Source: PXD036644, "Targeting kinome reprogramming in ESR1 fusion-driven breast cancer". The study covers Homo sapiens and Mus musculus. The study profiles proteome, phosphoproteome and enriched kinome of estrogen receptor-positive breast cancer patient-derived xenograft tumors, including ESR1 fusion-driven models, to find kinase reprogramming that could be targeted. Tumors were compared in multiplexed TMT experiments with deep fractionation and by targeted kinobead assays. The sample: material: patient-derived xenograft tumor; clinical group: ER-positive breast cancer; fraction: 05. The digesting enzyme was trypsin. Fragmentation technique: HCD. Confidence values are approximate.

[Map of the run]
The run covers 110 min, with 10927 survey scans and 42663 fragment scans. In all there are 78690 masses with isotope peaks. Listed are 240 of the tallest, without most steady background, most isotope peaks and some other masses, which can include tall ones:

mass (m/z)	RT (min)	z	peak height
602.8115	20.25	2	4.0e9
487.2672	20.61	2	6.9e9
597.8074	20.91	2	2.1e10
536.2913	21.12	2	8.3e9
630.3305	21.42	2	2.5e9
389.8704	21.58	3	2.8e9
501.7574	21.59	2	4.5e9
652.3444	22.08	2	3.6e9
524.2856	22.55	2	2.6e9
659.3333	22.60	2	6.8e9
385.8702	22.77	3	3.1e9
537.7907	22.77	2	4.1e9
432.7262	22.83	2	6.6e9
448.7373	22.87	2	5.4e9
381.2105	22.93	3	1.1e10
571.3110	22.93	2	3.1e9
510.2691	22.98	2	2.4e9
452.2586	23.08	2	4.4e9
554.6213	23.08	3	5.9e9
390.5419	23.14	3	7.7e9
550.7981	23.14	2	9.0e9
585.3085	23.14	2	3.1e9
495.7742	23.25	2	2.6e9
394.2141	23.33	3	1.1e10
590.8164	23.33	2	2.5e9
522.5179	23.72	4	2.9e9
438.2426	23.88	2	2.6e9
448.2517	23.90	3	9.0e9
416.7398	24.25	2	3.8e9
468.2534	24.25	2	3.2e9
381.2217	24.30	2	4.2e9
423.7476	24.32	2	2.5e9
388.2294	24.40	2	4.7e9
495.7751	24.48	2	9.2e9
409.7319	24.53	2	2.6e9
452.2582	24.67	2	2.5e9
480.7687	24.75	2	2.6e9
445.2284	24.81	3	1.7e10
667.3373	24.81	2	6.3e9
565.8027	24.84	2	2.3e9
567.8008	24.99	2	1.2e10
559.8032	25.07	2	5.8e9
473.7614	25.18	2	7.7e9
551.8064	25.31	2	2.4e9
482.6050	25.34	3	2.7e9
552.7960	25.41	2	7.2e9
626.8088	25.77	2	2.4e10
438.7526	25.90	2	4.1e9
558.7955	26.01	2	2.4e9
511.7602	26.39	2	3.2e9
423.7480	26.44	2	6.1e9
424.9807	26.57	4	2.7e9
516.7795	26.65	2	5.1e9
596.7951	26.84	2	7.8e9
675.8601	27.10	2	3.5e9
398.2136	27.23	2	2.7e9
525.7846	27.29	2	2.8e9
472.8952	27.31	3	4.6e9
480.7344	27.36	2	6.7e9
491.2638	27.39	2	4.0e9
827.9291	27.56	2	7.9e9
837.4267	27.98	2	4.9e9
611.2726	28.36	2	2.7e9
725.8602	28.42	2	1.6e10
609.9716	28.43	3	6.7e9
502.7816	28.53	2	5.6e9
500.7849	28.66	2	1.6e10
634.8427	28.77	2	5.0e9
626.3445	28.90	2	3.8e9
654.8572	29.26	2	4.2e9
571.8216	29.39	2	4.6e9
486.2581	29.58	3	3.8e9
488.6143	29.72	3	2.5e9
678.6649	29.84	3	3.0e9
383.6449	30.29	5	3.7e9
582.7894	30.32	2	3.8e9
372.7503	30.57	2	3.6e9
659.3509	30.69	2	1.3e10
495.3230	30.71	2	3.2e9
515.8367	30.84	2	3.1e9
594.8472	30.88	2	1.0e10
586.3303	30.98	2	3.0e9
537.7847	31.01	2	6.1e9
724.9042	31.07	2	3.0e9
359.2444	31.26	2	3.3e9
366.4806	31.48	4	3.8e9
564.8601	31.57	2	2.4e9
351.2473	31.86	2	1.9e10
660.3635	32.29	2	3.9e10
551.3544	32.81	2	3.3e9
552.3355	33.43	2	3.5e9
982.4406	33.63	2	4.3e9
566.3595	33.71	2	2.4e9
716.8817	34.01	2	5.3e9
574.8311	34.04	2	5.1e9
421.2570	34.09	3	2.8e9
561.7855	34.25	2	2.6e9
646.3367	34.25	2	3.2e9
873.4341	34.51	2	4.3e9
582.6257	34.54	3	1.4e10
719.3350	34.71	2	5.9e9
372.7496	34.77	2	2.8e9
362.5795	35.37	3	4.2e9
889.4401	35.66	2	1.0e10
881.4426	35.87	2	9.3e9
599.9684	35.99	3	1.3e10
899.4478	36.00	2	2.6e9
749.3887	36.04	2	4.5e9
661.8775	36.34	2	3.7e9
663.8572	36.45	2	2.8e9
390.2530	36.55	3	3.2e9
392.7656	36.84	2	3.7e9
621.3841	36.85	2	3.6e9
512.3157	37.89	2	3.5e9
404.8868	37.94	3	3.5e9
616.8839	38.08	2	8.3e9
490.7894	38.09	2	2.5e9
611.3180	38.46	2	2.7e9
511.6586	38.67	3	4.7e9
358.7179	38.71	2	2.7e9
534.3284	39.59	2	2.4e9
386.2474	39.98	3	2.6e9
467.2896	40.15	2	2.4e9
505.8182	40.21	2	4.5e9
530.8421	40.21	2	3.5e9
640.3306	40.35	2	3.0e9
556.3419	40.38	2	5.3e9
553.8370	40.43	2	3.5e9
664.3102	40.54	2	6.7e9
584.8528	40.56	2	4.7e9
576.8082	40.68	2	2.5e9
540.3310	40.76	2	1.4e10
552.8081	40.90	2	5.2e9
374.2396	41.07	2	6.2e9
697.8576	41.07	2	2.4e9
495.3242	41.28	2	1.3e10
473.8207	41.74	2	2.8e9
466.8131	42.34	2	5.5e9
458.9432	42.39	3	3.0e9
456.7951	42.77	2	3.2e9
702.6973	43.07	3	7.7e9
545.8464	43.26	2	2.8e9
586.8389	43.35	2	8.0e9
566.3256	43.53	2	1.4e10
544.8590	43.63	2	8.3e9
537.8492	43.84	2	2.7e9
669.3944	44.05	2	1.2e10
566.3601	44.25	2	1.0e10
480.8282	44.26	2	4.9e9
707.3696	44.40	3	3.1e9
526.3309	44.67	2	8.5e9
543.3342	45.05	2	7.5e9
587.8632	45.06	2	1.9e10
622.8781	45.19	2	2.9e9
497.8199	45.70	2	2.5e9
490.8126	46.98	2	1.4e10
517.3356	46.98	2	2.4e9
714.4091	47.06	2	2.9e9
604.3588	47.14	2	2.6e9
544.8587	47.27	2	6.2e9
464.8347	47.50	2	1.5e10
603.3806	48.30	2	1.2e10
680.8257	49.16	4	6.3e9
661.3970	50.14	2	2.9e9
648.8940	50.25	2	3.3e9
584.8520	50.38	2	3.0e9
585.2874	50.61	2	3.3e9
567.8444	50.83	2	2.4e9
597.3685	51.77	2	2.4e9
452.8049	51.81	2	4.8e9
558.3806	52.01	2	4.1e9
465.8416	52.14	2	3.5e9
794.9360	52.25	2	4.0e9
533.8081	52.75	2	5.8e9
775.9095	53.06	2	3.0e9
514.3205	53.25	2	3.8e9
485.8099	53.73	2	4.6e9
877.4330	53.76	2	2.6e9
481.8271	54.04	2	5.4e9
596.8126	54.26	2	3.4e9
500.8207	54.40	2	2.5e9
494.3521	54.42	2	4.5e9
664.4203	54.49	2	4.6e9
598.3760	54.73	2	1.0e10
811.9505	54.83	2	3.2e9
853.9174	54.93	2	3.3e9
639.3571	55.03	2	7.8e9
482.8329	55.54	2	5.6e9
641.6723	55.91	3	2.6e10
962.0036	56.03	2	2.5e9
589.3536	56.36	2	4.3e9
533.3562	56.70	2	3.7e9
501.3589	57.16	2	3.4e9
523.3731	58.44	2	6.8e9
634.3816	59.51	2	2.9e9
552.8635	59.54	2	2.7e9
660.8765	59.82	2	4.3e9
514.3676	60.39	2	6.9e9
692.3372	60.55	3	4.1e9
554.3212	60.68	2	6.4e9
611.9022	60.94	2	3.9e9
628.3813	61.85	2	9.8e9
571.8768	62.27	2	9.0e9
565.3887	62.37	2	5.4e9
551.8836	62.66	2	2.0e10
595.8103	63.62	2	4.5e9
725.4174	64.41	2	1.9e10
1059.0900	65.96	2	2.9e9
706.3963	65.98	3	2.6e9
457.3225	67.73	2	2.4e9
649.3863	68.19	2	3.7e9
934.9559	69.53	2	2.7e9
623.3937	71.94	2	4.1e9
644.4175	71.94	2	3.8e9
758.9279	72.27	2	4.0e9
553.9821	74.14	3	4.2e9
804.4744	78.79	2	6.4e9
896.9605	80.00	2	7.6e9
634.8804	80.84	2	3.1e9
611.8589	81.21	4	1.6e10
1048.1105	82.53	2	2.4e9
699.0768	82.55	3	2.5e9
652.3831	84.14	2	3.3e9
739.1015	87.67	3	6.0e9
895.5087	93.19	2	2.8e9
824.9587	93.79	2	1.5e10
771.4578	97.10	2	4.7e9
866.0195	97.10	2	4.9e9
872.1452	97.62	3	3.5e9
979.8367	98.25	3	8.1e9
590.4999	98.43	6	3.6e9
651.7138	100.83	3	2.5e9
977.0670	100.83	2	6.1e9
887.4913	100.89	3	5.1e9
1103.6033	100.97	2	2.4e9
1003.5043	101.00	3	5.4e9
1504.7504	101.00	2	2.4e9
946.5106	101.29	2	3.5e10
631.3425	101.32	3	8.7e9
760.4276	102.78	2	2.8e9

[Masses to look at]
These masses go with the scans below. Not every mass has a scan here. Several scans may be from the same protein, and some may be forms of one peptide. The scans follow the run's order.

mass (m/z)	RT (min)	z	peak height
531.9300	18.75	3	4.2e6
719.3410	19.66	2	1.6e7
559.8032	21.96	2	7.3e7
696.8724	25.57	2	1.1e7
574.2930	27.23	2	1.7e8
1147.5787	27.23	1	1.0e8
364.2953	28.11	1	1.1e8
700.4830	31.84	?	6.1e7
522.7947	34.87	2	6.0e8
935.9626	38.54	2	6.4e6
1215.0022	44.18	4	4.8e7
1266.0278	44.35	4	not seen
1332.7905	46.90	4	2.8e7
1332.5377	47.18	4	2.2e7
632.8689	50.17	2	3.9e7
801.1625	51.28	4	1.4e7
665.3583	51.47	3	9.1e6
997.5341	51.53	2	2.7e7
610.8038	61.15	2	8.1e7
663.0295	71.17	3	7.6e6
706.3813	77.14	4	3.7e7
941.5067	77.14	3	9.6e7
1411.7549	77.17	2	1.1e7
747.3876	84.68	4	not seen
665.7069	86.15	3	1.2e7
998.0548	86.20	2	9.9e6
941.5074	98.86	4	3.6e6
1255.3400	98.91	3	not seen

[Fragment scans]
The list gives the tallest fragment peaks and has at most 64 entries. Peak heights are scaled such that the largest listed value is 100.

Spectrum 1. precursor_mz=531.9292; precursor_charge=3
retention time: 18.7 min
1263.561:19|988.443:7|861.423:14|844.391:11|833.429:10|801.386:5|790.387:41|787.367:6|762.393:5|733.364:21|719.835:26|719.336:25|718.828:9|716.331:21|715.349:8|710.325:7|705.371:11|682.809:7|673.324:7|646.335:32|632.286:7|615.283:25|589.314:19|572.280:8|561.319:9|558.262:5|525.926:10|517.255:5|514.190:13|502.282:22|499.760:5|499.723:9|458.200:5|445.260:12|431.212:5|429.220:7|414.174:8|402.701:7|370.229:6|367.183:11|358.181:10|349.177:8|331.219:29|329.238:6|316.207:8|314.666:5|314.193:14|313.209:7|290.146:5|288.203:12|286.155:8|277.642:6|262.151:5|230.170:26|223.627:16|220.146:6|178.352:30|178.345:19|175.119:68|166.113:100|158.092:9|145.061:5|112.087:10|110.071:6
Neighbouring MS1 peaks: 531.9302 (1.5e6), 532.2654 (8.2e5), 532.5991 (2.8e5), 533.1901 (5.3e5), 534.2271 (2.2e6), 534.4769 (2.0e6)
Annotated peaks: 175.12: y1 +R, 166.11: y2++ +R, 223.63: y3++ +D, 367.18: y6++ +TGE, 402.70: y7++ +A, 431.21: y8++ +G, 632.29: y13++, 331.22: b1 +[TMT6plex]-T, 445.26: b2 +N, 502.28: b3 +G, 589.31: b4 +S, 646.34: b5 +G, 733.36: b6 +S, 790.39: b7 +G, 861.42: b8 +A, 1263.56: b12, 158.09: y1-NH3, 313.21: y2-H2O, 314.19: y2-NH3, 429.22: y3-NH3, 558.26: y4-NH3, 615.28: y5-NH3, 358.18: y6-H2O++, 787.37: y7-NH3, 988.44: y10-NH3, 844.39: b8-NH3, 561.32: a4, 705.37: a6, 762.39: a7, 833.43: a8, 525.93: p-H2O+++, 145.06: int(GS), 458.20: int(GEDR), 112.09: immonium R-NH3, 230.17: tag ion
Possible identities:
#1 [TMT6plex]-TNGSGSGATGEDRR (secure)
Protein: F-box only protein 38 (FBXO38, Q6PIJ6)

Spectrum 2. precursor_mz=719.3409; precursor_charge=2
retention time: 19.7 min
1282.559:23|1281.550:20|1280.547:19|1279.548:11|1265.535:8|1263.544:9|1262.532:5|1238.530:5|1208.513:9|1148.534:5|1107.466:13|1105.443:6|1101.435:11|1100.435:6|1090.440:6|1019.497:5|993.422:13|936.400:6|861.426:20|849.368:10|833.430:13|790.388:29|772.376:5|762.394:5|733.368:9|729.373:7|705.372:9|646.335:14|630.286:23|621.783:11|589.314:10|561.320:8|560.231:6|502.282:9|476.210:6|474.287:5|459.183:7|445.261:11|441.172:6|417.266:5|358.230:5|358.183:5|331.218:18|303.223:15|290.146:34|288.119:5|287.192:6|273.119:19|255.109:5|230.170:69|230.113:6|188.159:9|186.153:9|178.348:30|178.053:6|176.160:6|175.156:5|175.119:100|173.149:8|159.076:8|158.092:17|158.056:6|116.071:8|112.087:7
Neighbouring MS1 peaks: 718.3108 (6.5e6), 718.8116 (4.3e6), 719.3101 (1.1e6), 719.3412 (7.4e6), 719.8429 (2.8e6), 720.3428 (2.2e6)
Relative to scan 1, this peptide measures about 156.10 Da lighter. Shared peaks include scan 1's b2, b3, b4, b5, b6, b7, b8 and y1.
Annotated peaks: 175.12: y1 +R, 290.15: y2 +D, 476.21: y4 +GE, 849.37: y9, 936.40: y10 +S, 993.42: y11 +G, 1107.47: y12 +N, 331.22: b1 +[TMT6plex]-T, 445.26: b2 +N, 502.28: b3 +G, 589.31: b4 +S, 646.34: b5 +G, 733.37: b6 +S, 790.39: b7 +G, 861.43: b8 +A, 1019.50: b10 +TG, 1148.53: b11 +E, 158.09: y1-NH3, 273.12: y2-NH3, 459.18: y4-NH3, 560.23: y5-NH3, 630.29: y6-H2O, 1090.44: y12-NH3, 772.38: b7-H2O, 303.22: a1, 417.27: a2, 474.29: a3, 561.32: a4, 705.37: a6, 762.39: a7, 833.43: a8, 159.08: int(TG), 230.11: int(GAT), 288.12: int(TGE), 112.09: immonium R-NH3, 230.17: tag ion
Possible identities:
#1 [TMT6plex]-TNGSGSGATGEDR (secure)
Protein: F-box only protein 38 (FBXO38, Q6PIJ6)

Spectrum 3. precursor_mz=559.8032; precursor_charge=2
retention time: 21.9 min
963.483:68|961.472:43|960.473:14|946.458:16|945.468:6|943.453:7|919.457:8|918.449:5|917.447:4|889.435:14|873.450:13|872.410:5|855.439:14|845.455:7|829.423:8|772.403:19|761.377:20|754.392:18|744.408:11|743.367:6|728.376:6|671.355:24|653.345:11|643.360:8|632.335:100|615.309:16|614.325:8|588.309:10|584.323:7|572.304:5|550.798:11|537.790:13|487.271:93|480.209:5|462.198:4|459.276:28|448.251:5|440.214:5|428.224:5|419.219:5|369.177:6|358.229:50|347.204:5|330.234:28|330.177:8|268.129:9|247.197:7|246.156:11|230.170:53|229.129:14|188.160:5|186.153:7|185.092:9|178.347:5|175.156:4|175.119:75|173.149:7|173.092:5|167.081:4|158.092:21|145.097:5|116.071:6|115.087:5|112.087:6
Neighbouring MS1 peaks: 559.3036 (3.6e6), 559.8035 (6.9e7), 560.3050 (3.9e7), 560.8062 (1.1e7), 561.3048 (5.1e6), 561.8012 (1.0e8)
Annotated peaks: 175.12: y1 +R, 246.16: y2 +A, 347.20: y3 +T, 448.25: y4 +T, 632.34: y6 +PS, 761.38: y7 +E, 358.23: b1 +[TMT6plex]-Q, 487.27: b2 +E, 584.32: b3 +P, 671.36: b4 +S, 772.40: b5 +T, 873.45: b6 +T, 158.09: y1-NH3, 229.13: y2-NH3, 330.18: y3-NH3, 614.33: y6-H2O, 615.31: y6-NH3, 743.37: y7-H2O, 653.35: b4-H2O, 754.39: b5-H2O, 855.44: b6-H2O, 330.23: a1, 459.28: a2, 643.36: a4, 744.41: a5, 845.46: a6, 550.80: p-H2O++, 145.10: int(TA-CO), 167.08: int(PS-H2O), 173.09: int(TA), 185.09: int(PS), 112.09: immonium R-NH3, 230.17: tag ion
Possible identities:
#1 [TMT6plex]-QEPSTTAR (secure)
Protein: DNA (cytosine-5)-methyltransferase 3A (DNMT3A, Q9Y6K1)

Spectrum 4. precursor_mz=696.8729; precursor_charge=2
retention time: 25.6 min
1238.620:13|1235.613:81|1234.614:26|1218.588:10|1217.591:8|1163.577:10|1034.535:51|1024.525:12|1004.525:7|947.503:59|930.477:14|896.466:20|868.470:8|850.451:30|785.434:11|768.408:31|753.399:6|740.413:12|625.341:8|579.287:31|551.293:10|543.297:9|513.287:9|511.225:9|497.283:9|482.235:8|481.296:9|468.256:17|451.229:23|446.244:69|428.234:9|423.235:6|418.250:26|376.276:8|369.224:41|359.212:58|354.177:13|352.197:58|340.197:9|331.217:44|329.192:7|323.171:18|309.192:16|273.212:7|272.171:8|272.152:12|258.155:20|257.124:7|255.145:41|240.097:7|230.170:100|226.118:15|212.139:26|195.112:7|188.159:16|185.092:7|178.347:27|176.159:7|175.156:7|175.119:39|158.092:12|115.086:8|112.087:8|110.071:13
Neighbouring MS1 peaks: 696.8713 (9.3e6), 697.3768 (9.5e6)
Annotated peaks: 175.12: y1 +R, 272.17: y2 +P, 369.22: y3 +P, 497.28: y4 +Q, 625.34: y5 +Q, 753.40: y6 +Q, 850.45: y7 +P, 947.50: y8 +P, 1034.54: y9 +S, 359.21: b1 +[TMT6plex]-E, 446.24: b2 +S, 543.30: b3 +P, 768.41: b5 +PQ, 896.47: b6 +Q, 1024.53: b7 +Q, 158.09: y1-NH3, 255.15: y2-NH3, 352.20: y3-NH3, 930.48: y8-NH3, 428.23: b2-H2O, 331.22: a1, 418.25: a2, 740.41: a5, 868.47: a6, 185.09: int(SP), 195.11: int(PP), 226.12: int(PQ), 257.12: int(QQ), 323.17: int(PPQ), 354.18: int(PQQ), 451.23: int(PPQQ), 482.24: int(PQQQ), 579.29: int(PPQQQ), 112.09: immonium R-NH3, 230.17: tag ion
Possible identities:
#1 [TMT6plex]-ESPPQQQPPR (secure)
Protein: Furin (FURIN, P09958)

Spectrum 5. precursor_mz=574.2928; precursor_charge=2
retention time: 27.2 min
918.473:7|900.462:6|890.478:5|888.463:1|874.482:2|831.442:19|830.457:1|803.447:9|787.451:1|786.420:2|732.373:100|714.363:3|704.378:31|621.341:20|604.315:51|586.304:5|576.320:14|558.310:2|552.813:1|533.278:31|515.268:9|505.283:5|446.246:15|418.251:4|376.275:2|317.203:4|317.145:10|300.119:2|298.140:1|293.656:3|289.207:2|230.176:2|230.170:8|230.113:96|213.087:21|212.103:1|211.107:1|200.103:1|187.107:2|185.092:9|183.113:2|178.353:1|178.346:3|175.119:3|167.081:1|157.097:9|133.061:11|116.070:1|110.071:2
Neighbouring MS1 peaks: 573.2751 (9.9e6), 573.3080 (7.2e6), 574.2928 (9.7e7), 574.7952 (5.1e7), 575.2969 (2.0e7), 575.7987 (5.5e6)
Annotated peaks: 133.06: y1 +N, 230.11: y2 +P, 317.15: y3 +S, 317.20: b1 +[TMT6plex]-S, 446.25: b2 +E, 533.28: b3 +S, 604.32: b4 +A, 732.37: b5 +Q, 831.44: b6 +V, 918.47: b7 +S, 212.10: y2-H2O, 213.09: y2-NH3, 300.12: y3-NH3, 515.27: b3-H2O, 586.30: b4-H2O, 714.36: b5-H2O, 900.46: b7-H2O, 289.21: a1, 418.25: a2, 505.28: a3, 576.32: a4, 704.38: a5, 803.45: a6, 890.48: a7, 157.10: int(SP-CO), 167.08: int(SP-H2O), 185.09: int(SP), 187.11: int(VS), 200.10: int(AQ), 230.17: tag ion
Possible identities:
#1 [TMT6plex]-SESAQVSPN (secure)
Protein: Fibulin-2 (Fbln2, P37889, Mus musculus)

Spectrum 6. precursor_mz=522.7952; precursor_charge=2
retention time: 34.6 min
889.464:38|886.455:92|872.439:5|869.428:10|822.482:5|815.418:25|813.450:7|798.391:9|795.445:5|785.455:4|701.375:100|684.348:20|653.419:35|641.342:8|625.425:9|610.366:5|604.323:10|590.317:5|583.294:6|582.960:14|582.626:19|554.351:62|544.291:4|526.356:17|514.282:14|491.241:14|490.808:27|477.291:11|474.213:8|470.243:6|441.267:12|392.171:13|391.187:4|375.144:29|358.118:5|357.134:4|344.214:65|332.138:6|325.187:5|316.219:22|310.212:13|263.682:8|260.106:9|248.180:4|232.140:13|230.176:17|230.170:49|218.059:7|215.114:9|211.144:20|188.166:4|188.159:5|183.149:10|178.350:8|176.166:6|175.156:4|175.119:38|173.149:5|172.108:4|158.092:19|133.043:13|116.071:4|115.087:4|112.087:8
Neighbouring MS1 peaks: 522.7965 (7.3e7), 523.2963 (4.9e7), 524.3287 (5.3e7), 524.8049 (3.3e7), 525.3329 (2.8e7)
Annotated peaks: 175.12: y1 +R, 232.14: y2 +G, 392.17: y3 +C[Carbamidomethyl], 491.24: y4 +V, 604.32: y5 +L, 701.38: y6 +P, 344.21: b1 +[TMT6plex]-N, 441.27: b2 +P, 554.35: b3 +L, 653.42: b4 +V, 813.45: b5 +C[Carbamidomethyl], 158.09: y1-NH3, 215.11: y2-NH3, 375.14: y3-NH3, 474.21: y4-NH3, 684.35: y6-NH3, 795.45: b5-H2O, 316.22: a1, 526.36: a3, 625.43: a4, 785.46: a5, 514.28: p-NH3++, 183.15: int(PL-CO), 211.14: int(PL), 218.06: int(C[Carbamidomethyl]G), 260.11: int(VC[Carbamidomethyl]), 310.21: int(PLV), 470.24: int(PLVC[Carbamidomethyl]), 112.09: immonium R-NH3, 133.04: immonium C(cam), 230.17: tag ion
Possible identities:
#1 [TMT6plex]-NPLVC[Carbamidomethyl]GR (secure)
Protein: Fibulin-2 (Fbln2, P37889, Mus musculus)

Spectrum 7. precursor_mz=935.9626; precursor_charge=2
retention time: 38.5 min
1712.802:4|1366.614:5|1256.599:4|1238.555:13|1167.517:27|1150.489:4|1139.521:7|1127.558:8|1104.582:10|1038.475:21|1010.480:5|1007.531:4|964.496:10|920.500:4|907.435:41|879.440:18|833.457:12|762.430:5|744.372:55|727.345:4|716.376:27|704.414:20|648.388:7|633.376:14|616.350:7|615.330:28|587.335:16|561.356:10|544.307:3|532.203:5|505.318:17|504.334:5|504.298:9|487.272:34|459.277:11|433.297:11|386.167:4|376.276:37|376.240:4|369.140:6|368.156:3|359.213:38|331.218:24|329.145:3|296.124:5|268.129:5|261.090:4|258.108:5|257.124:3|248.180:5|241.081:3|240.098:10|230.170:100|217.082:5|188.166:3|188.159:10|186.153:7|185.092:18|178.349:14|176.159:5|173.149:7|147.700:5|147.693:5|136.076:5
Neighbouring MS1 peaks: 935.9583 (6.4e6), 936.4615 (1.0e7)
Annotated peaks: 376.28: y1 +K[TMT6plex], 505.32: y2 +E, 633.38: y3 +Q, 704.41: y4 +A, 833.46: y5 +E, 964.50: y6 +M, 1127.56: y7 +Y, 1256.60: y8 +E, 359.21: b1 +[TMT6plex]-E, 487.27: b2 +Q, 615.33: b3 +Q, 744.37: b4 +E, 907.44: b5 +Y, 1038.48: b6 +M, 1167.52: b7 +E, 1238.56: b8 +A, 1366.61: b9 +Q, 616.35: y3-NH3, 727.35: b4-NH3, 1150.49: b7-NH3, 331.22: a1, 459.28: a2, 587.34: a3, 716.38: a4, 879.44: a5, 1010.48: a6, 1139.52: a7, 240.10: int(QE-H2O), 257.12: int(QQ), 258.11: int(QE), 261.09: int(ME), 329.15: int(EAQ), 368.16: int(QQE-H2O), 386.17: int(QQE), 136.08: immonium Y, 230.17: tag ion
Possible identities:
#1 [TMT6plex]-EQQEYMEAQEK[TMT6plex] (secure)
Protein: Guanylate-binding protein 9 (Gbp9, Q8BTS3, Mus musculus)

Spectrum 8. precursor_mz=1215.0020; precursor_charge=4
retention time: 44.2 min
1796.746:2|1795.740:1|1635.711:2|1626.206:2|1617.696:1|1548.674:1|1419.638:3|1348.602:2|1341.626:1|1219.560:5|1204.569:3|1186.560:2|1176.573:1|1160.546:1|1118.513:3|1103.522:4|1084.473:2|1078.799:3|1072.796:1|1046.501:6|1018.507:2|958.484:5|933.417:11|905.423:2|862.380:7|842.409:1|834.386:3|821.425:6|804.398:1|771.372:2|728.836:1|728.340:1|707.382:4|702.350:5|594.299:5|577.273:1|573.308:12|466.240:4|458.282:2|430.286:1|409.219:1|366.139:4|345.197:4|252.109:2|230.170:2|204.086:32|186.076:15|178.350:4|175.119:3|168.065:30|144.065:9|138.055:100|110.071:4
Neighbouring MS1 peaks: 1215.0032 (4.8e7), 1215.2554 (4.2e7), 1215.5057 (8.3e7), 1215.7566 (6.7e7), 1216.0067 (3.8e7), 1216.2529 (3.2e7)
Annotated peaks: none made
Possible identities: none found

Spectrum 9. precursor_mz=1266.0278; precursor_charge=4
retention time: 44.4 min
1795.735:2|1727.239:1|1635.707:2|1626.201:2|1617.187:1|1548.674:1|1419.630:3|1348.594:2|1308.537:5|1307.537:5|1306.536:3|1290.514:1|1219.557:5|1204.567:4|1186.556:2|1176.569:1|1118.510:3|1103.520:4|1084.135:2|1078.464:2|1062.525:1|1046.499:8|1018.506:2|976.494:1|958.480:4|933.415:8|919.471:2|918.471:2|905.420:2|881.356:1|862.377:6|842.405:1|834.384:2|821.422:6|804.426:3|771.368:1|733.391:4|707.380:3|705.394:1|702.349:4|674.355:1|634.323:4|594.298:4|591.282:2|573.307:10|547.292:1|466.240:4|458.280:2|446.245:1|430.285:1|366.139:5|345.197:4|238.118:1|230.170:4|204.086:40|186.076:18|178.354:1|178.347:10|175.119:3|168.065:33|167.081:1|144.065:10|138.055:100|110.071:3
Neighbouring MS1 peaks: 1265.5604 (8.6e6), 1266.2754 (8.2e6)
Annotated peaks: 175.12: y1 +R, 466.24: y4 +GSF, 594.30: y5 +Q, 707.38: y6 +I, 821.42: y7 +N, 958.48: y8 +H, 1118.51: y9 +C[Carbamidomethyl], 1219.56: y10 +T, 1348.59: y11 +E, 1419.63: y12 +A, 1548.67: y13 +E, 1635.71: y14 +S, 1795.74: y15 +C[Carbamidomethyl], 345.20: b1 +[TMT6plex]-D, 458.28: b2 +L, 573.31: b3 +D, 702.35: b4 +E, 862.38: b5 +C[Carbamidomethyl], 933.42: b6 +A, 1046.50: b7 +L, 1103.52: b8 +G, 1204.57: b9 +T, 1186.56: b9-H2O, 430.29: a2, 674.36: a4, 834.38: a5, 905.42: a6, 1018.51: a7, 1176.57: a9, 138.06: oxonium HexNAc fragment, 144.07: oxonium HexNAc fragment, 168.07: oxonium HexNAc-2H2O, 186.08: oxonium HexNAc-H2O, 204.09: oxonium HexNAc, 366.14: oxonium HexHexNAc, 1084.14: Y0+++, 1727.24: Y1++, 110.07: immonium H, 230.17: tag ion
Possible identities:
#1 [TMT6plex]-DLDEC[Carbamidomethyl]ALGTHNC[Carbamidomethyl]SEAETC[Carbamidomethyl]HNIQGSFR carrying about 1810 Da of N-glycan of unsettled composition, taking the precursor as the M+1 isotope peak (probable)
Protein: Fibulin-2 (Fbln2, P37889, Mus musculus)

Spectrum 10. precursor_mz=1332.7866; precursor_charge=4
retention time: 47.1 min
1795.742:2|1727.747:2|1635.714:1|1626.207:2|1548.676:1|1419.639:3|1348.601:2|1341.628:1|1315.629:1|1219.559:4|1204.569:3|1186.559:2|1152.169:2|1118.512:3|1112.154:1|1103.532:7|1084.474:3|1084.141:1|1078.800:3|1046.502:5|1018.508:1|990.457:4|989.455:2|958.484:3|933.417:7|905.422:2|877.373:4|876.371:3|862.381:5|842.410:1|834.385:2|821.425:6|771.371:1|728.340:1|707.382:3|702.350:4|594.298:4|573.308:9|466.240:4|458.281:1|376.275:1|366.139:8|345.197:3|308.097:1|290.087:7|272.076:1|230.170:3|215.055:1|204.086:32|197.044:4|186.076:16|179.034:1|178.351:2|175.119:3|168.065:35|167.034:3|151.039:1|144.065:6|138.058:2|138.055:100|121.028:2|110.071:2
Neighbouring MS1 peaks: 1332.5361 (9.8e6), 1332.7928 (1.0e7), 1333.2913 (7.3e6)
Annotated peaks: none made
Possible identities: none found

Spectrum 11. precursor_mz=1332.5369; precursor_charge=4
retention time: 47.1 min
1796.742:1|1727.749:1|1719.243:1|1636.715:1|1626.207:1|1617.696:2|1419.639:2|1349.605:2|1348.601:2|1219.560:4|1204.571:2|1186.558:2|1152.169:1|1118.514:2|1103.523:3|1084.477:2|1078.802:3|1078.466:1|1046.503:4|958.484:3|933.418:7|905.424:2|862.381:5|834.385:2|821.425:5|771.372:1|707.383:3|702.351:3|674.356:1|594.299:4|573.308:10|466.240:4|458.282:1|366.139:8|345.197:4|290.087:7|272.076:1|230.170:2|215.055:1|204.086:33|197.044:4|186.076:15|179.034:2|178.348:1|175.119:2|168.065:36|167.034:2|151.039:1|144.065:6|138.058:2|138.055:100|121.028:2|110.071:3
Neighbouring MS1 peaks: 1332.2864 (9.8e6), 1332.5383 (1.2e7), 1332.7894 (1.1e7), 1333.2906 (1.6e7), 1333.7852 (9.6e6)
Annotated peaks: none made
Possible identities: unidentified

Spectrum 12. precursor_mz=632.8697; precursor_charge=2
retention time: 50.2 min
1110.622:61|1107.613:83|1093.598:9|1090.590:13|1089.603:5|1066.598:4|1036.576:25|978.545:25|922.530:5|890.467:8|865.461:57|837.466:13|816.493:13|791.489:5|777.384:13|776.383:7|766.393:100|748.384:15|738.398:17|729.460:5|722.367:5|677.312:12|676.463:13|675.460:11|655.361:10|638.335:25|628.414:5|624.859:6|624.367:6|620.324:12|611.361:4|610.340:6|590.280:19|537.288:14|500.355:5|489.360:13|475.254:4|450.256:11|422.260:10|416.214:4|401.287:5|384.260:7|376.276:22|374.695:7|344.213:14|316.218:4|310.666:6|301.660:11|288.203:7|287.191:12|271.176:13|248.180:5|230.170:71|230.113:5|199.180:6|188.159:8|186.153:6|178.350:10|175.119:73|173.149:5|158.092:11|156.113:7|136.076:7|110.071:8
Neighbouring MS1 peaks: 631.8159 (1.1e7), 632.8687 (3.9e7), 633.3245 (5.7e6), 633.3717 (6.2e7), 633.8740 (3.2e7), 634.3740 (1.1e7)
Annotated peaks: 376.28: y1 +K[TMT6plex], 489.36: y2 +L, 675.46: y4 +SV, 344.21: b1 +[TMT6plex]-N, 475.25: b2 +M, 590.28: b3 +D, 677.31: b4 +S, 776.38: b5 +V, 316.22: a1, 748.38: a5, 230.17: tag ion
Possible identities:
#1 [TMT6plex]-NMDSVLK[TMT6plex] (probable)
Protein: Multimerin-2 (Mmrn2, A6H6E2, Mus musculus)

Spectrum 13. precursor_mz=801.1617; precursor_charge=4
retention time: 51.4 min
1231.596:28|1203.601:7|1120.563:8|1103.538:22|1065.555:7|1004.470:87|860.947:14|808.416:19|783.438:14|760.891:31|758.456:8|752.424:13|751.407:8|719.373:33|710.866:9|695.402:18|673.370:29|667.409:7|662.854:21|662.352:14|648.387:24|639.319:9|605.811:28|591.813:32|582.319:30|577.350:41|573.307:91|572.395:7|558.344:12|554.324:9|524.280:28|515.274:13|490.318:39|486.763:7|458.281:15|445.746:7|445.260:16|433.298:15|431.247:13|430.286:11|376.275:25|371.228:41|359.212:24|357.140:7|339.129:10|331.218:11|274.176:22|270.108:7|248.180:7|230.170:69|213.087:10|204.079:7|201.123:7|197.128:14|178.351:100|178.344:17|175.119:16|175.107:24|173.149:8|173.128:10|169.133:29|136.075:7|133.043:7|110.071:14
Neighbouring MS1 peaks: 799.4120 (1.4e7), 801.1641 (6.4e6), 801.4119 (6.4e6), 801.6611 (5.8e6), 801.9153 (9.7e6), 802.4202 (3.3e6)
Annotated peaks: 376.28: y1 +K[TMT6plex], 433.30: y2 +G, 490.32: y3 +G, 577.35: y4 +S, 648.39: y5 +A, 808.42: y6 +C[Carbamidomethyl], 1065.56: y9 +GSL, 639.32: y11++ +PD, 331.22: b1 +[TMT6plex]-T, 445.26: b2 +N, 582.32: b3 +H, 695.40: b4 +I, 752.42: b5 +G, 524.28: b8++ +HTG, 605.81: b9++ +Y, 662.35: b10++ +L, 719.37: b11++ +N, 486.76: b7-H2O++, 515.27: b8-H2O++, 710.87: b11-NH3++, 760.89: b12-H2O++, 860.95: b14-H2O++, 554.32: a3, 667.41: a4, 270.11: int(PDG), 357.14: int(SPDG), 110.07: immonium H, 133.04: immonium C(cam), 136.08: immonium Y, 230.17: tag ion, 662.85: b10++ 13C
Possible identities:
#1 [TMT6plex]-TNHIGHTGYLNTVTVSPDGSLC[Carbamidomethyl]ASGGK[TMT6plex] (secure)
Protein: Small ribosomal subunit protein RACK1 (RACK1, P63244)

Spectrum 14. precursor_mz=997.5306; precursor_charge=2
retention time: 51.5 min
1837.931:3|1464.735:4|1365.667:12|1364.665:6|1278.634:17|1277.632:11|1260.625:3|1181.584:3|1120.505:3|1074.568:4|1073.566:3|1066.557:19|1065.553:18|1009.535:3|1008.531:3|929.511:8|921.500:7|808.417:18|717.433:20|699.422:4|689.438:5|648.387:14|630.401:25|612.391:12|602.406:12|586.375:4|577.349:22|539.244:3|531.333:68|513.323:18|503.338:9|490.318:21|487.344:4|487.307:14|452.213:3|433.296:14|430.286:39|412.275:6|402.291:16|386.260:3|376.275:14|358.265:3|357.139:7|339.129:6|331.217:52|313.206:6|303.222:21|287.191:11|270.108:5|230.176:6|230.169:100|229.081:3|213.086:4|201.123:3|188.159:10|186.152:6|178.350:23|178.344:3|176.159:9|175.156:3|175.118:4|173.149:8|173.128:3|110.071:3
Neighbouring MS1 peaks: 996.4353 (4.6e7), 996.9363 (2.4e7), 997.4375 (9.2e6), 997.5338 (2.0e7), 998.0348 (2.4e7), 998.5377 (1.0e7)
Compared with scan 13, the neutral mass is about 1207.57 Da lighter. The peaks in common include scan 13's b1, y1, y2, y3, y4, y5, y6 and y9.
Annotated peaks: 376.28: y1 +K[TMT6plex], 433.30: y2 +G, 490.32: y3 +G, 577.35: y4 +S, 648.39: y5 +A, 808.42: y6 +C[Carbamidomethyl], 921.50: y7 +L, 1008.53: y8 +S, 1065.55: y9 +G, 1277.63: y11 +PD, 1364.67: y12 +S, 331.22: b1 +[TMT6plex]-T, 430.29: b2 +V, 531.33: b3 +T, 630.40: b4 +V, 717.43: b5 +S, 929.51: b7 +PD, 1073.57: b9 +GS, 358.27: y1-H2O, 412.28: b2-H2O, 513.32: b3-H2O, 612.39: b4-H2O, 699.42: b5-H2O, 303.22: a1, 402.29: a2, 503.34: a3, 602.41: a4, 689.44: a5, 173.13: int(VT-CO), 201.12: int(VT), 213.09: int(PD), 270.11: int(PDG), 357.14: int(SPDG), 230.17: tag ion, 1009.54: y8 13C, 1066.56: y9 13C, 1074.57: b9 13C
Possible identities:
#1 [TMT6plex]-TVTVSPDGSLC[Carbamidomethyl]ASGGK[TMT6plex] (secure)
Protein: Small ribosomal subunit protein RACK1 (RACK1, P63244)

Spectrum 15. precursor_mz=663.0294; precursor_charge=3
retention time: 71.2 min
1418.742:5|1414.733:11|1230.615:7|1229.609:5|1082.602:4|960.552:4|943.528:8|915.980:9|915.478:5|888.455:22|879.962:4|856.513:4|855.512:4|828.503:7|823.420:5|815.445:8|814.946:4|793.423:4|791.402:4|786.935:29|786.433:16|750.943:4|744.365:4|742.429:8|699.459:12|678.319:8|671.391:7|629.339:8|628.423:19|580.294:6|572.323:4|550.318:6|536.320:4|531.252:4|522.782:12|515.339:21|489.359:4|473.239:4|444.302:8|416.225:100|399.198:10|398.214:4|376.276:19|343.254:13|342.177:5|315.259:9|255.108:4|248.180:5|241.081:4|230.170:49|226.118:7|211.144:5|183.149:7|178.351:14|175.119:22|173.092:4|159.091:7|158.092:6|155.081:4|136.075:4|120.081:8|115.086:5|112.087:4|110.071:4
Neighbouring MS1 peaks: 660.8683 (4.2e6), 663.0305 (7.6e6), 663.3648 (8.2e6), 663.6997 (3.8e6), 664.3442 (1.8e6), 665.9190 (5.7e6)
Annotated peaks: 175.12: y1 +R, 416.23: y4 +GPS, 531.25: y5 +D, 678.32: y6 +F, 791.40: y7 +L, 888.46: y8 +P, 522.78: y9++ +R, 580.29: y10++ +D, 343.25: b1 +[TMT6plex]-L, 444.30: b2 +T, 515.34: b3 +A, 628.42: b4 +L, 699.46: b5 +A, 828.50: b6 +E, 943.53: b7 +D, 550.32: b8++ +R, 786.43: b12++, 814.95: b13++ +G, 158.09: y1-NH3, 342.18: y3-NH3, 398.21: y4-H2O, 399.20: y4-NH3, 1082.60: b8-NH3, 315.26: a1, 155.08: int(GP), 173.09: int(TA), 183.15: int(PL-CO), 211.14: int(PL), 473.24: int(PLFD), 112.09: immonium R-NH3, 120.08: immonium F, 230.17: tag ion, 786.94: b12++ 13C, 815.45: b13++ 13C
Possible identities:
#1 [TMT6plex]-LTALAEDRPLFDGPSR (secure)
Protein: Pre-mRNA cleavage complex 2 protein Pcf11 (PCF11, O94913)

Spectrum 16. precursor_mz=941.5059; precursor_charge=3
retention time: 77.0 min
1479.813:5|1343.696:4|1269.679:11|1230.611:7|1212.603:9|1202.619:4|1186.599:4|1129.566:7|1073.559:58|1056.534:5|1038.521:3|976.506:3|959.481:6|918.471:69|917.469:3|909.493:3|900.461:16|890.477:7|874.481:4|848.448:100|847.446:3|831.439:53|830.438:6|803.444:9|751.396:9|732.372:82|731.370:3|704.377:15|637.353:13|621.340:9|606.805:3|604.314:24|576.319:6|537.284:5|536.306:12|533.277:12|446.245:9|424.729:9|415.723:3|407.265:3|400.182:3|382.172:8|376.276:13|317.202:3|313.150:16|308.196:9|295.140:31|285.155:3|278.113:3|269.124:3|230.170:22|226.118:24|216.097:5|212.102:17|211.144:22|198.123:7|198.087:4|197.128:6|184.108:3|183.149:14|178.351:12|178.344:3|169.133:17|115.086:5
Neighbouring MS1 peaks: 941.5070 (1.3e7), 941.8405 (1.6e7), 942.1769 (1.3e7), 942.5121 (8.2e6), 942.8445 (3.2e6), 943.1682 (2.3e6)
Relative to scan 5, the neutral mass is about 1674.92 Da heavier. Shared peaks include scan 5's b1, b2, b3, b4, b5, b6 and b7.
Annotated peaks: 376.28: y1 +K[TMT6plex], 536.31: y2 +C[Carbamidomethyl], 637.35: y3 +T, 751.40: y4 +N, 848.45: y5 +P, 424.73: y5++, 976.51: y6 +Q, 1073.56: y7 +P, 537.28: y7++, 1269.68: y9 +PV, 1479.81: y11 +PL, 317.20: b1 +[TMT6plex]-S, 446.25: b2 +E, 533.28: b3 +S, 604.31: b4 +A, 732.37: b5 +Q, 831.44: b6 +V, 918.47: b7 +S, 1129.57: b9 +PN, 1230.61: b10 +T, 1343.70: b11 +I, 830.44: y5-H2O, 415.72: y5-H2O++, 959.48: y6-NH3, 1056.53: y7-NH3, 900.46: b7-H2O, 1212.60: b10-H2O, 576.32: a4, 704.38: a5, 803.44: a6, 890.48: a7, 1202.62: a10, 169.13: int(PV-CO), 183.15: int(IP-CO), 184.11: int(PN-CO), 197.13: int(PV), 198.09: int(NT-H2O), 198.12: int(PQ-CO), 211.14: int(IP), 212.10: int(PN), 216.10: int(NT), 226.12: int(PQ), 295.14: int(PNT-H2O), 308.20: int(PLP), 313.15: int(PNT), 400.18: int(SPNT), 407.27: int(PLPV), 230.17: tag ion
Possible identities:
#1 [TMT6plex]-SESAQVSPNTIPLPVPQPNTC[Carbamidomethyl]K[TMT6plex] (secure)
Protein: Fibulin-2 (Fbln2, P37889, Mus musculus)

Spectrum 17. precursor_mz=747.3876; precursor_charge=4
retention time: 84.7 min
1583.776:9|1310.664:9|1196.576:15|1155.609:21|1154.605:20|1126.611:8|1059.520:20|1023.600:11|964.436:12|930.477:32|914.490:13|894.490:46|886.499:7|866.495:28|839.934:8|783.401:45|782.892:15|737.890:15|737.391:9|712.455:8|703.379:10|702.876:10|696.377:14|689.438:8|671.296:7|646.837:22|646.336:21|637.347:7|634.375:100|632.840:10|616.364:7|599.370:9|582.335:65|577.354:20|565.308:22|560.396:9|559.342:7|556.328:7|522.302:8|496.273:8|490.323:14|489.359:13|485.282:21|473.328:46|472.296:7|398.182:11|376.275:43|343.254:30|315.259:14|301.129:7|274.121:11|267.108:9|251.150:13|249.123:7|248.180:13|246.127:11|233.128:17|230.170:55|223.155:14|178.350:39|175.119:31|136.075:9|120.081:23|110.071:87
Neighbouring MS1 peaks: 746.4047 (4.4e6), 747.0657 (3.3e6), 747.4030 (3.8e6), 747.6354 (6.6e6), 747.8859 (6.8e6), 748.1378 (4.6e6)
Annotated peaks: 175.12: y1 +R, 485.28: y4 +PNV, 582.34: y5 +P, 696.38: y6 +N, 930.48: y8 +FS, 1059.52: y9 +E, 1196.58: y10 +H, 343.25: b1 +[TMT6plex]-L, 490.32: b2 +F, 577.35: b3 +S, 634.38: b4 +G, 894.49: b6 +PY, 1154.61: b8 +PY, 646.34: b9++ +H, 702.88: b10++ +I, 782.89: b11++ +C[Carbamidomethyl], 565.31: y5-NH3, 559.34: b3-H2O, 616.36: b4-H2O, 315.26: a1, 866.50: a6, 1126.61: a8, 223.16: int(HI-CO), 246.13: int(IC[Carbamidomethyl]-CO), 251.15: int(HI), 267.11: int(HE), 274.12: int(IC[Carbamidomethyl]), 301.13: int(YH), 398.18: int(PYH), 671.30: int(PYHIC[Carbamidomethyl]), 110.07: immonium H, 120.08: immonium F, 136.08: immonium Y, 230.17: tag ion, 646.84: b9++ 13C, 703.38: b10++ 13C, 1155.61: b8 13C
Possible identities:
#1 [TMT6plex]-LFSGPYPYHIC[Carbamidomethyl]IIHEFSNPPNVR (secure)
Protein: F-box only protein 38 (FBXO38, Q6PIJ6)

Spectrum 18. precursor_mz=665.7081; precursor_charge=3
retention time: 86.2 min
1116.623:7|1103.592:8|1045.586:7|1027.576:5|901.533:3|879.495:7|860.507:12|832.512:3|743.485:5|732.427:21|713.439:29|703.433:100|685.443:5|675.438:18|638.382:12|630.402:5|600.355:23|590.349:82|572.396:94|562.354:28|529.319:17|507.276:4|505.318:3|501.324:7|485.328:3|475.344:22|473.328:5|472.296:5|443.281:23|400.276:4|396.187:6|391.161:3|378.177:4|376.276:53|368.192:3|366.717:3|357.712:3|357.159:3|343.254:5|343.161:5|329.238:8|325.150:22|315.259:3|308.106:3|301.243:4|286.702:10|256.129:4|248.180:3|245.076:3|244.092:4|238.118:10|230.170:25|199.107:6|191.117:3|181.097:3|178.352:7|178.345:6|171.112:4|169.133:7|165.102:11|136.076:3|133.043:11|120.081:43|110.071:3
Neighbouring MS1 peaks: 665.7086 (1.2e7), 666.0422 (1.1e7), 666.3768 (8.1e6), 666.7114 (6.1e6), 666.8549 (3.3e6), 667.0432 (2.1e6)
Annotated peaks: 376.28: y1 +K[TMT6plex], 475.34: y2 +V, 572.40: y3 +P, 286.70: y3++, 732.43: y4 +C[Carbamidomethyl], 366.72: y4++, 879.50: y5 +F, 329.24: b1 +[TMT6plex]-V, 443.28: b2 +N, 590.35: b3 +F, 703.43: b4 +I, 901.53: b6 +PT, 1045.59: b8 +GS, 1116.62: b9 +A, 1027.58: b8-H2O, 301.24: a1, 562.35: a3, 675.44: a4, 171.11: int(PT-CO), 181.10: int(PT-H2O), 199.11: int(PT), 238.12: int(PTG-H2O), 256.13: int(PTG), 308.11: int(FC[Carbamidomethyl]), 343.16: int(PTGS), 357.16: int(C[Carbamidomethyl]PV), 120.08: immonium F, 133.04: immonium C(cam), 230.17: tag ion
Possible identities:
#1 [TMT6plex]-VNFIPTGSAFC[Carbamidomethyl]PVK[TMT6plex] (secure)
Protein: Glucocorticoid-induced transcript 1 protein (GLCCI1, Q86VQ1)

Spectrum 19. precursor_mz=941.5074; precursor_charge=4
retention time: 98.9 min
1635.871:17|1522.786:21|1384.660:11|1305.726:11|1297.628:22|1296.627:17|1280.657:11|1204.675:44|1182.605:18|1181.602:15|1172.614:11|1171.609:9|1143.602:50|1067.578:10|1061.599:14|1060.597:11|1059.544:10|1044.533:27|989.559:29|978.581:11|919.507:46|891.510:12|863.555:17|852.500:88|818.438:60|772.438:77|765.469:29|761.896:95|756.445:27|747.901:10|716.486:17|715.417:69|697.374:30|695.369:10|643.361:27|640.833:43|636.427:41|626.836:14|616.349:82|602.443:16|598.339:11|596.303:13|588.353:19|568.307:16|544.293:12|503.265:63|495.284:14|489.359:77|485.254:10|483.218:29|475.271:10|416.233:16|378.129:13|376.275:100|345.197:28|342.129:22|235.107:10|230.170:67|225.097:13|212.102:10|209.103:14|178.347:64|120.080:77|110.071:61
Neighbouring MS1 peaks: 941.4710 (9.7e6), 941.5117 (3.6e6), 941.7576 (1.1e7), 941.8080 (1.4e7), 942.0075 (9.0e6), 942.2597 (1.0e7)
Annotated peaks: 376.28: y1 +K[TMT6plex], 489.36: y2 +L, 602.44: y3 +L, 716.49: y4 +N, 863.56: y5 +F, 978.58: y6 +D, 1204.68: y8 +PE, 1305.73: y9 +T, 544.29: b4, 643.36: b5 +V, 756.45: b6 +L, 1044.53: b8 +C[Carbamidomethyl]Q, 1143.60: b9 +V, 1280.66: b10 +H, 640.83: b10++, 697.37: b11++ +L, 1522.79: b12 +E, 761.90: b12++, 1635.87: b13 +L, 818.44: b13++, 1059.54: b18++, 342.13: int(PED), 483.22: int(PPSSN), 596.30: int(PPSSNI), 110.07: immonium H, 120.08: immonium F, 230.17: tag ion
Possible identities:
#1 [TMT6plex]-GGEAVLC[Carbamidomethyl]QVHLELPPSSNIVQTPEDFNLLK[TMT6plex] (secure)
Protein: Biotin--protein ligase (HLCS, P50747)

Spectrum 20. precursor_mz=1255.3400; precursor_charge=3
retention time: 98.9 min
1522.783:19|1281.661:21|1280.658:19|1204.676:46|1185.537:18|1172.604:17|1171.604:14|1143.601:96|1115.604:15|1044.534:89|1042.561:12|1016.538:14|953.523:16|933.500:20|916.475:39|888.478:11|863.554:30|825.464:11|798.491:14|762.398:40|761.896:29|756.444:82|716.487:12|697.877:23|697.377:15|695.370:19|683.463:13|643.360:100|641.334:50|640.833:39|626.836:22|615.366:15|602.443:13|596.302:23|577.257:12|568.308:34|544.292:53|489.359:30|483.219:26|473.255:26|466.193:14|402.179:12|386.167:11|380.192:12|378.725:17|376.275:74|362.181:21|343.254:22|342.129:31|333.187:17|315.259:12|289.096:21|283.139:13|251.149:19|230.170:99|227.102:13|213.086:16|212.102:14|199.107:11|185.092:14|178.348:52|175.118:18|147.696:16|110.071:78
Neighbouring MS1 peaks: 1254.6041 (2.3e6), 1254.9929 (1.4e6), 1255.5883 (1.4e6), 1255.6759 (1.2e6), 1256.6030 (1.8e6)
Annotated peaks: 376.28: y1 +K[TMT6plex], 489.36: y2 +L, 602.44: y3 +L, 716.49: y4 +N, 863.55: y5 +F, 1204.68: y8 +PED, 473.26: b3 +[TMT6plex]-GGE, 544.29: b4 +A, 643.36: b5 +V, 756.44: b6 +L, 916.48: b7 +C[Carbamidomethyl], 1044.53: b8 +Q, 1143.60: b9 +V, 1280.66: b10 +H, 640.83: b10++, 697.38: b11++ +L, 1522.78: b12 +E, 761.90: b12++, 615.37: a5, 888.48: a7, 1016.54: a8, 1115.60: a9, 185.09: int(PS), 199.11: int(TP), 227.10: int(PE), 251.15: int(HL), 289.10: int(C[Carbamidomethyl]Q), 342.13: int(PED), 362.18: int(HLE-H2O), 380.19: int(HLE), 386.17: int(PSSN), 402.18: int(LC[Carbamidomethyl]Q), 483.22: int(PPSSN), 596.30: int(PPSSNI), 110.07: immonium H, 230.17: tag ion, 641.33: b10++ 13C, 697.88: b11++ 13C, 762.40: b12++ 13C, 1281.66: b10 13C
Possible identities:
#1 [TMT6plex]-GGEAVLC[Carbamidomethyl]QVHLELPPSSNIVQTPEDFNLLK[TMT6plex] as its M+1 isotope (uncertain)
#2 [TMT6plex]-GGEAVLC[Carbamidomethyl]QVHLELPPSSN[Deamidated]IVQTPEDFNLLK[TMT6plex] (outside chance)
#3 [TMT6plex]-GGEAVLC[Carbamidomethyl]QVHLELPPSSNIVQ[Deamidated]TPEDFNLLK[TMT6plex] (outside chance)
Either deamidation, or the instrument picked a heavier isotope.
Protein: Biotin--protein ligase (HLCS, P50747)

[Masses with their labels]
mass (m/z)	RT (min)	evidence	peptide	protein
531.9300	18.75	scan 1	[TMT6plex]-TNGSGSGATGEDRR	FBXO38
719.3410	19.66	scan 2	[TMT6plex]-TNGSGSGATGEDR	FBXO38
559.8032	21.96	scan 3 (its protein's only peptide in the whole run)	[TMT6plex]-QEPSTTAR	DNMT3A (rests on one peptide)
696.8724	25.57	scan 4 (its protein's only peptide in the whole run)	[TMT6plex]-ESPPQQQPPR	FURIN (rests on one peptide)
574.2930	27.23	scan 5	[TMT6plex]-SESAQVSPN	Fbln2
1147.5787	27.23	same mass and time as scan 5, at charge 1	[TMT6plex]-SESAQVSPN	Fbln2
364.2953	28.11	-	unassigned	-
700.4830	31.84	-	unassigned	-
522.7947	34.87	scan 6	[TMT6plex]-NPLVC[Carbamidomethyl]GR	Fbln2
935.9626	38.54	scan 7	[TMT6plex]-EQQEYMEAQEK[TMT6plex]	Gbp9
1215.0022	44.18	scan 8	unassigned	-
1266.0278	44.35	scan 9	[TMT6plex]-DLDEC[Carbamidomethyl]ALGTHNC[Carbamidomethyl]SEAETC[Carbamidomethyl]HNIQGSFR carrying about 1810 Da of N-glycan of unsettled composition, taking the precursor as the M+1 isotope peak	Fbln2
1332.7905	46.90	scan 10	unassigned	-
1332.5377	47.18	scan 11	unassigned	-
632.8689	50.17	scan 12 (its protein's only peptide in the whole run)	[TMT6plex]-NMDSVLK[TMT6plex]	Mmrn2 (rests on one peptide)
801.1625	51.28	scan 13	[TMT6plex]-TNHIGHTGYLNTVTVSPDGSLC[Carbamidomethyl]ASGGK[TMT6plex]	RACK1
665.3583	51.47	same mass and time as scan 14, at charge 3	[TMT6plex]-TVTVSPDGSLC[Carbamidomethyl]ASGGK[TMT6plex]	RACK1
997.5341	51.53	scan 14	[TMT6plex]-TVTVSPDGSLC[Carbamidomethyl]ASGGK[TMT6plex]	RACK1
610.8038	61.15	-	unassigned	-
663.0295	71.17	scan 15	[TMT6plex]-LTALAEDRPLFDGPSR	PCF11
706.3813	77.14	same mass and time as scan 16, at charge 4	[TMT6plex]-SESAQVSPNTIPLPVPQPNTC[Carbamidomethyl]K[TMT6plex]	Fbln2
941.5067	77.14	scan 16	[TMT6plex]-SESAQVSPNTIPLPVPQPNTC[Carbamidomethyl]K[TMT6plex]	Fbln2
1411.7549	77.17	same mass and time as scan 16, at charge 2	[TMT6plex]-SESAQVSPNTIPLPVPQPNTC[Carbamidomethyl]K[TMT6plex]	Fbln2
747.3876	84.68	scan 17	[TMT6plex]-LFSGPYPYHIC[Carbamidomethyl]IIHEFSNPPNVR	FBXO38
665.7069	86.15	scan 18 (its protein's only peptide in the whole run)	[TMT6plex]-VNFIPTGSAFC[Carbamidomethyl]PVK[TMT6plex]	GLCCI1 (rests on one peptide)
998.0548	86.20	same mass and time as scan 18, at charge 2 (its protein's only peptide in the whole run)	[TMT6plex]-VNFIPTGSAFC[Carbamidomethyl]PVK[TMT6plex]	GLCCI1 (rests on one peptide)
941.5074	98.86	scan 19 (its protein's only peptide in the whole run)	[TMT6plex]-GGEAVLC[Carbamidomethyl]QVHLELPPSSNIVQTPEDFNLLK[TMT6plex]	HLCS (rests on one peptide)
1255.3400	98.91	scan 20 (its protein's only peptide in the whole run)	[TMT6plex]-GGEAVLC[Carbamidomethyl]QVHLELPPSSNIVQTPEDFNLLK[TMT6plex] as its M+1 isotope (uncertain)	HLCS (rests on one peptide)

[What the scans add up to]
- Scans 1, 2 and 17: 3 peptides of F-box only protein 38 (FBXO38, Q6PIJ6). These scans cover residues 834-847 and 1018-1040 of its 1188 residues.
- Scans 5, 6, 9 and 16: 4 peptides of Fibulin-2 (Fbln2, P37889, Mus musculus). These scans cover residues 653-674, 876-882 and 1062-1087 of its 1221 residues.
- Scans 13 and 14: 2 peptides of Small ribosomal subunit protein RACK1 (RACK1, P63244). These scans cover residues 186-212 of its 317 residues.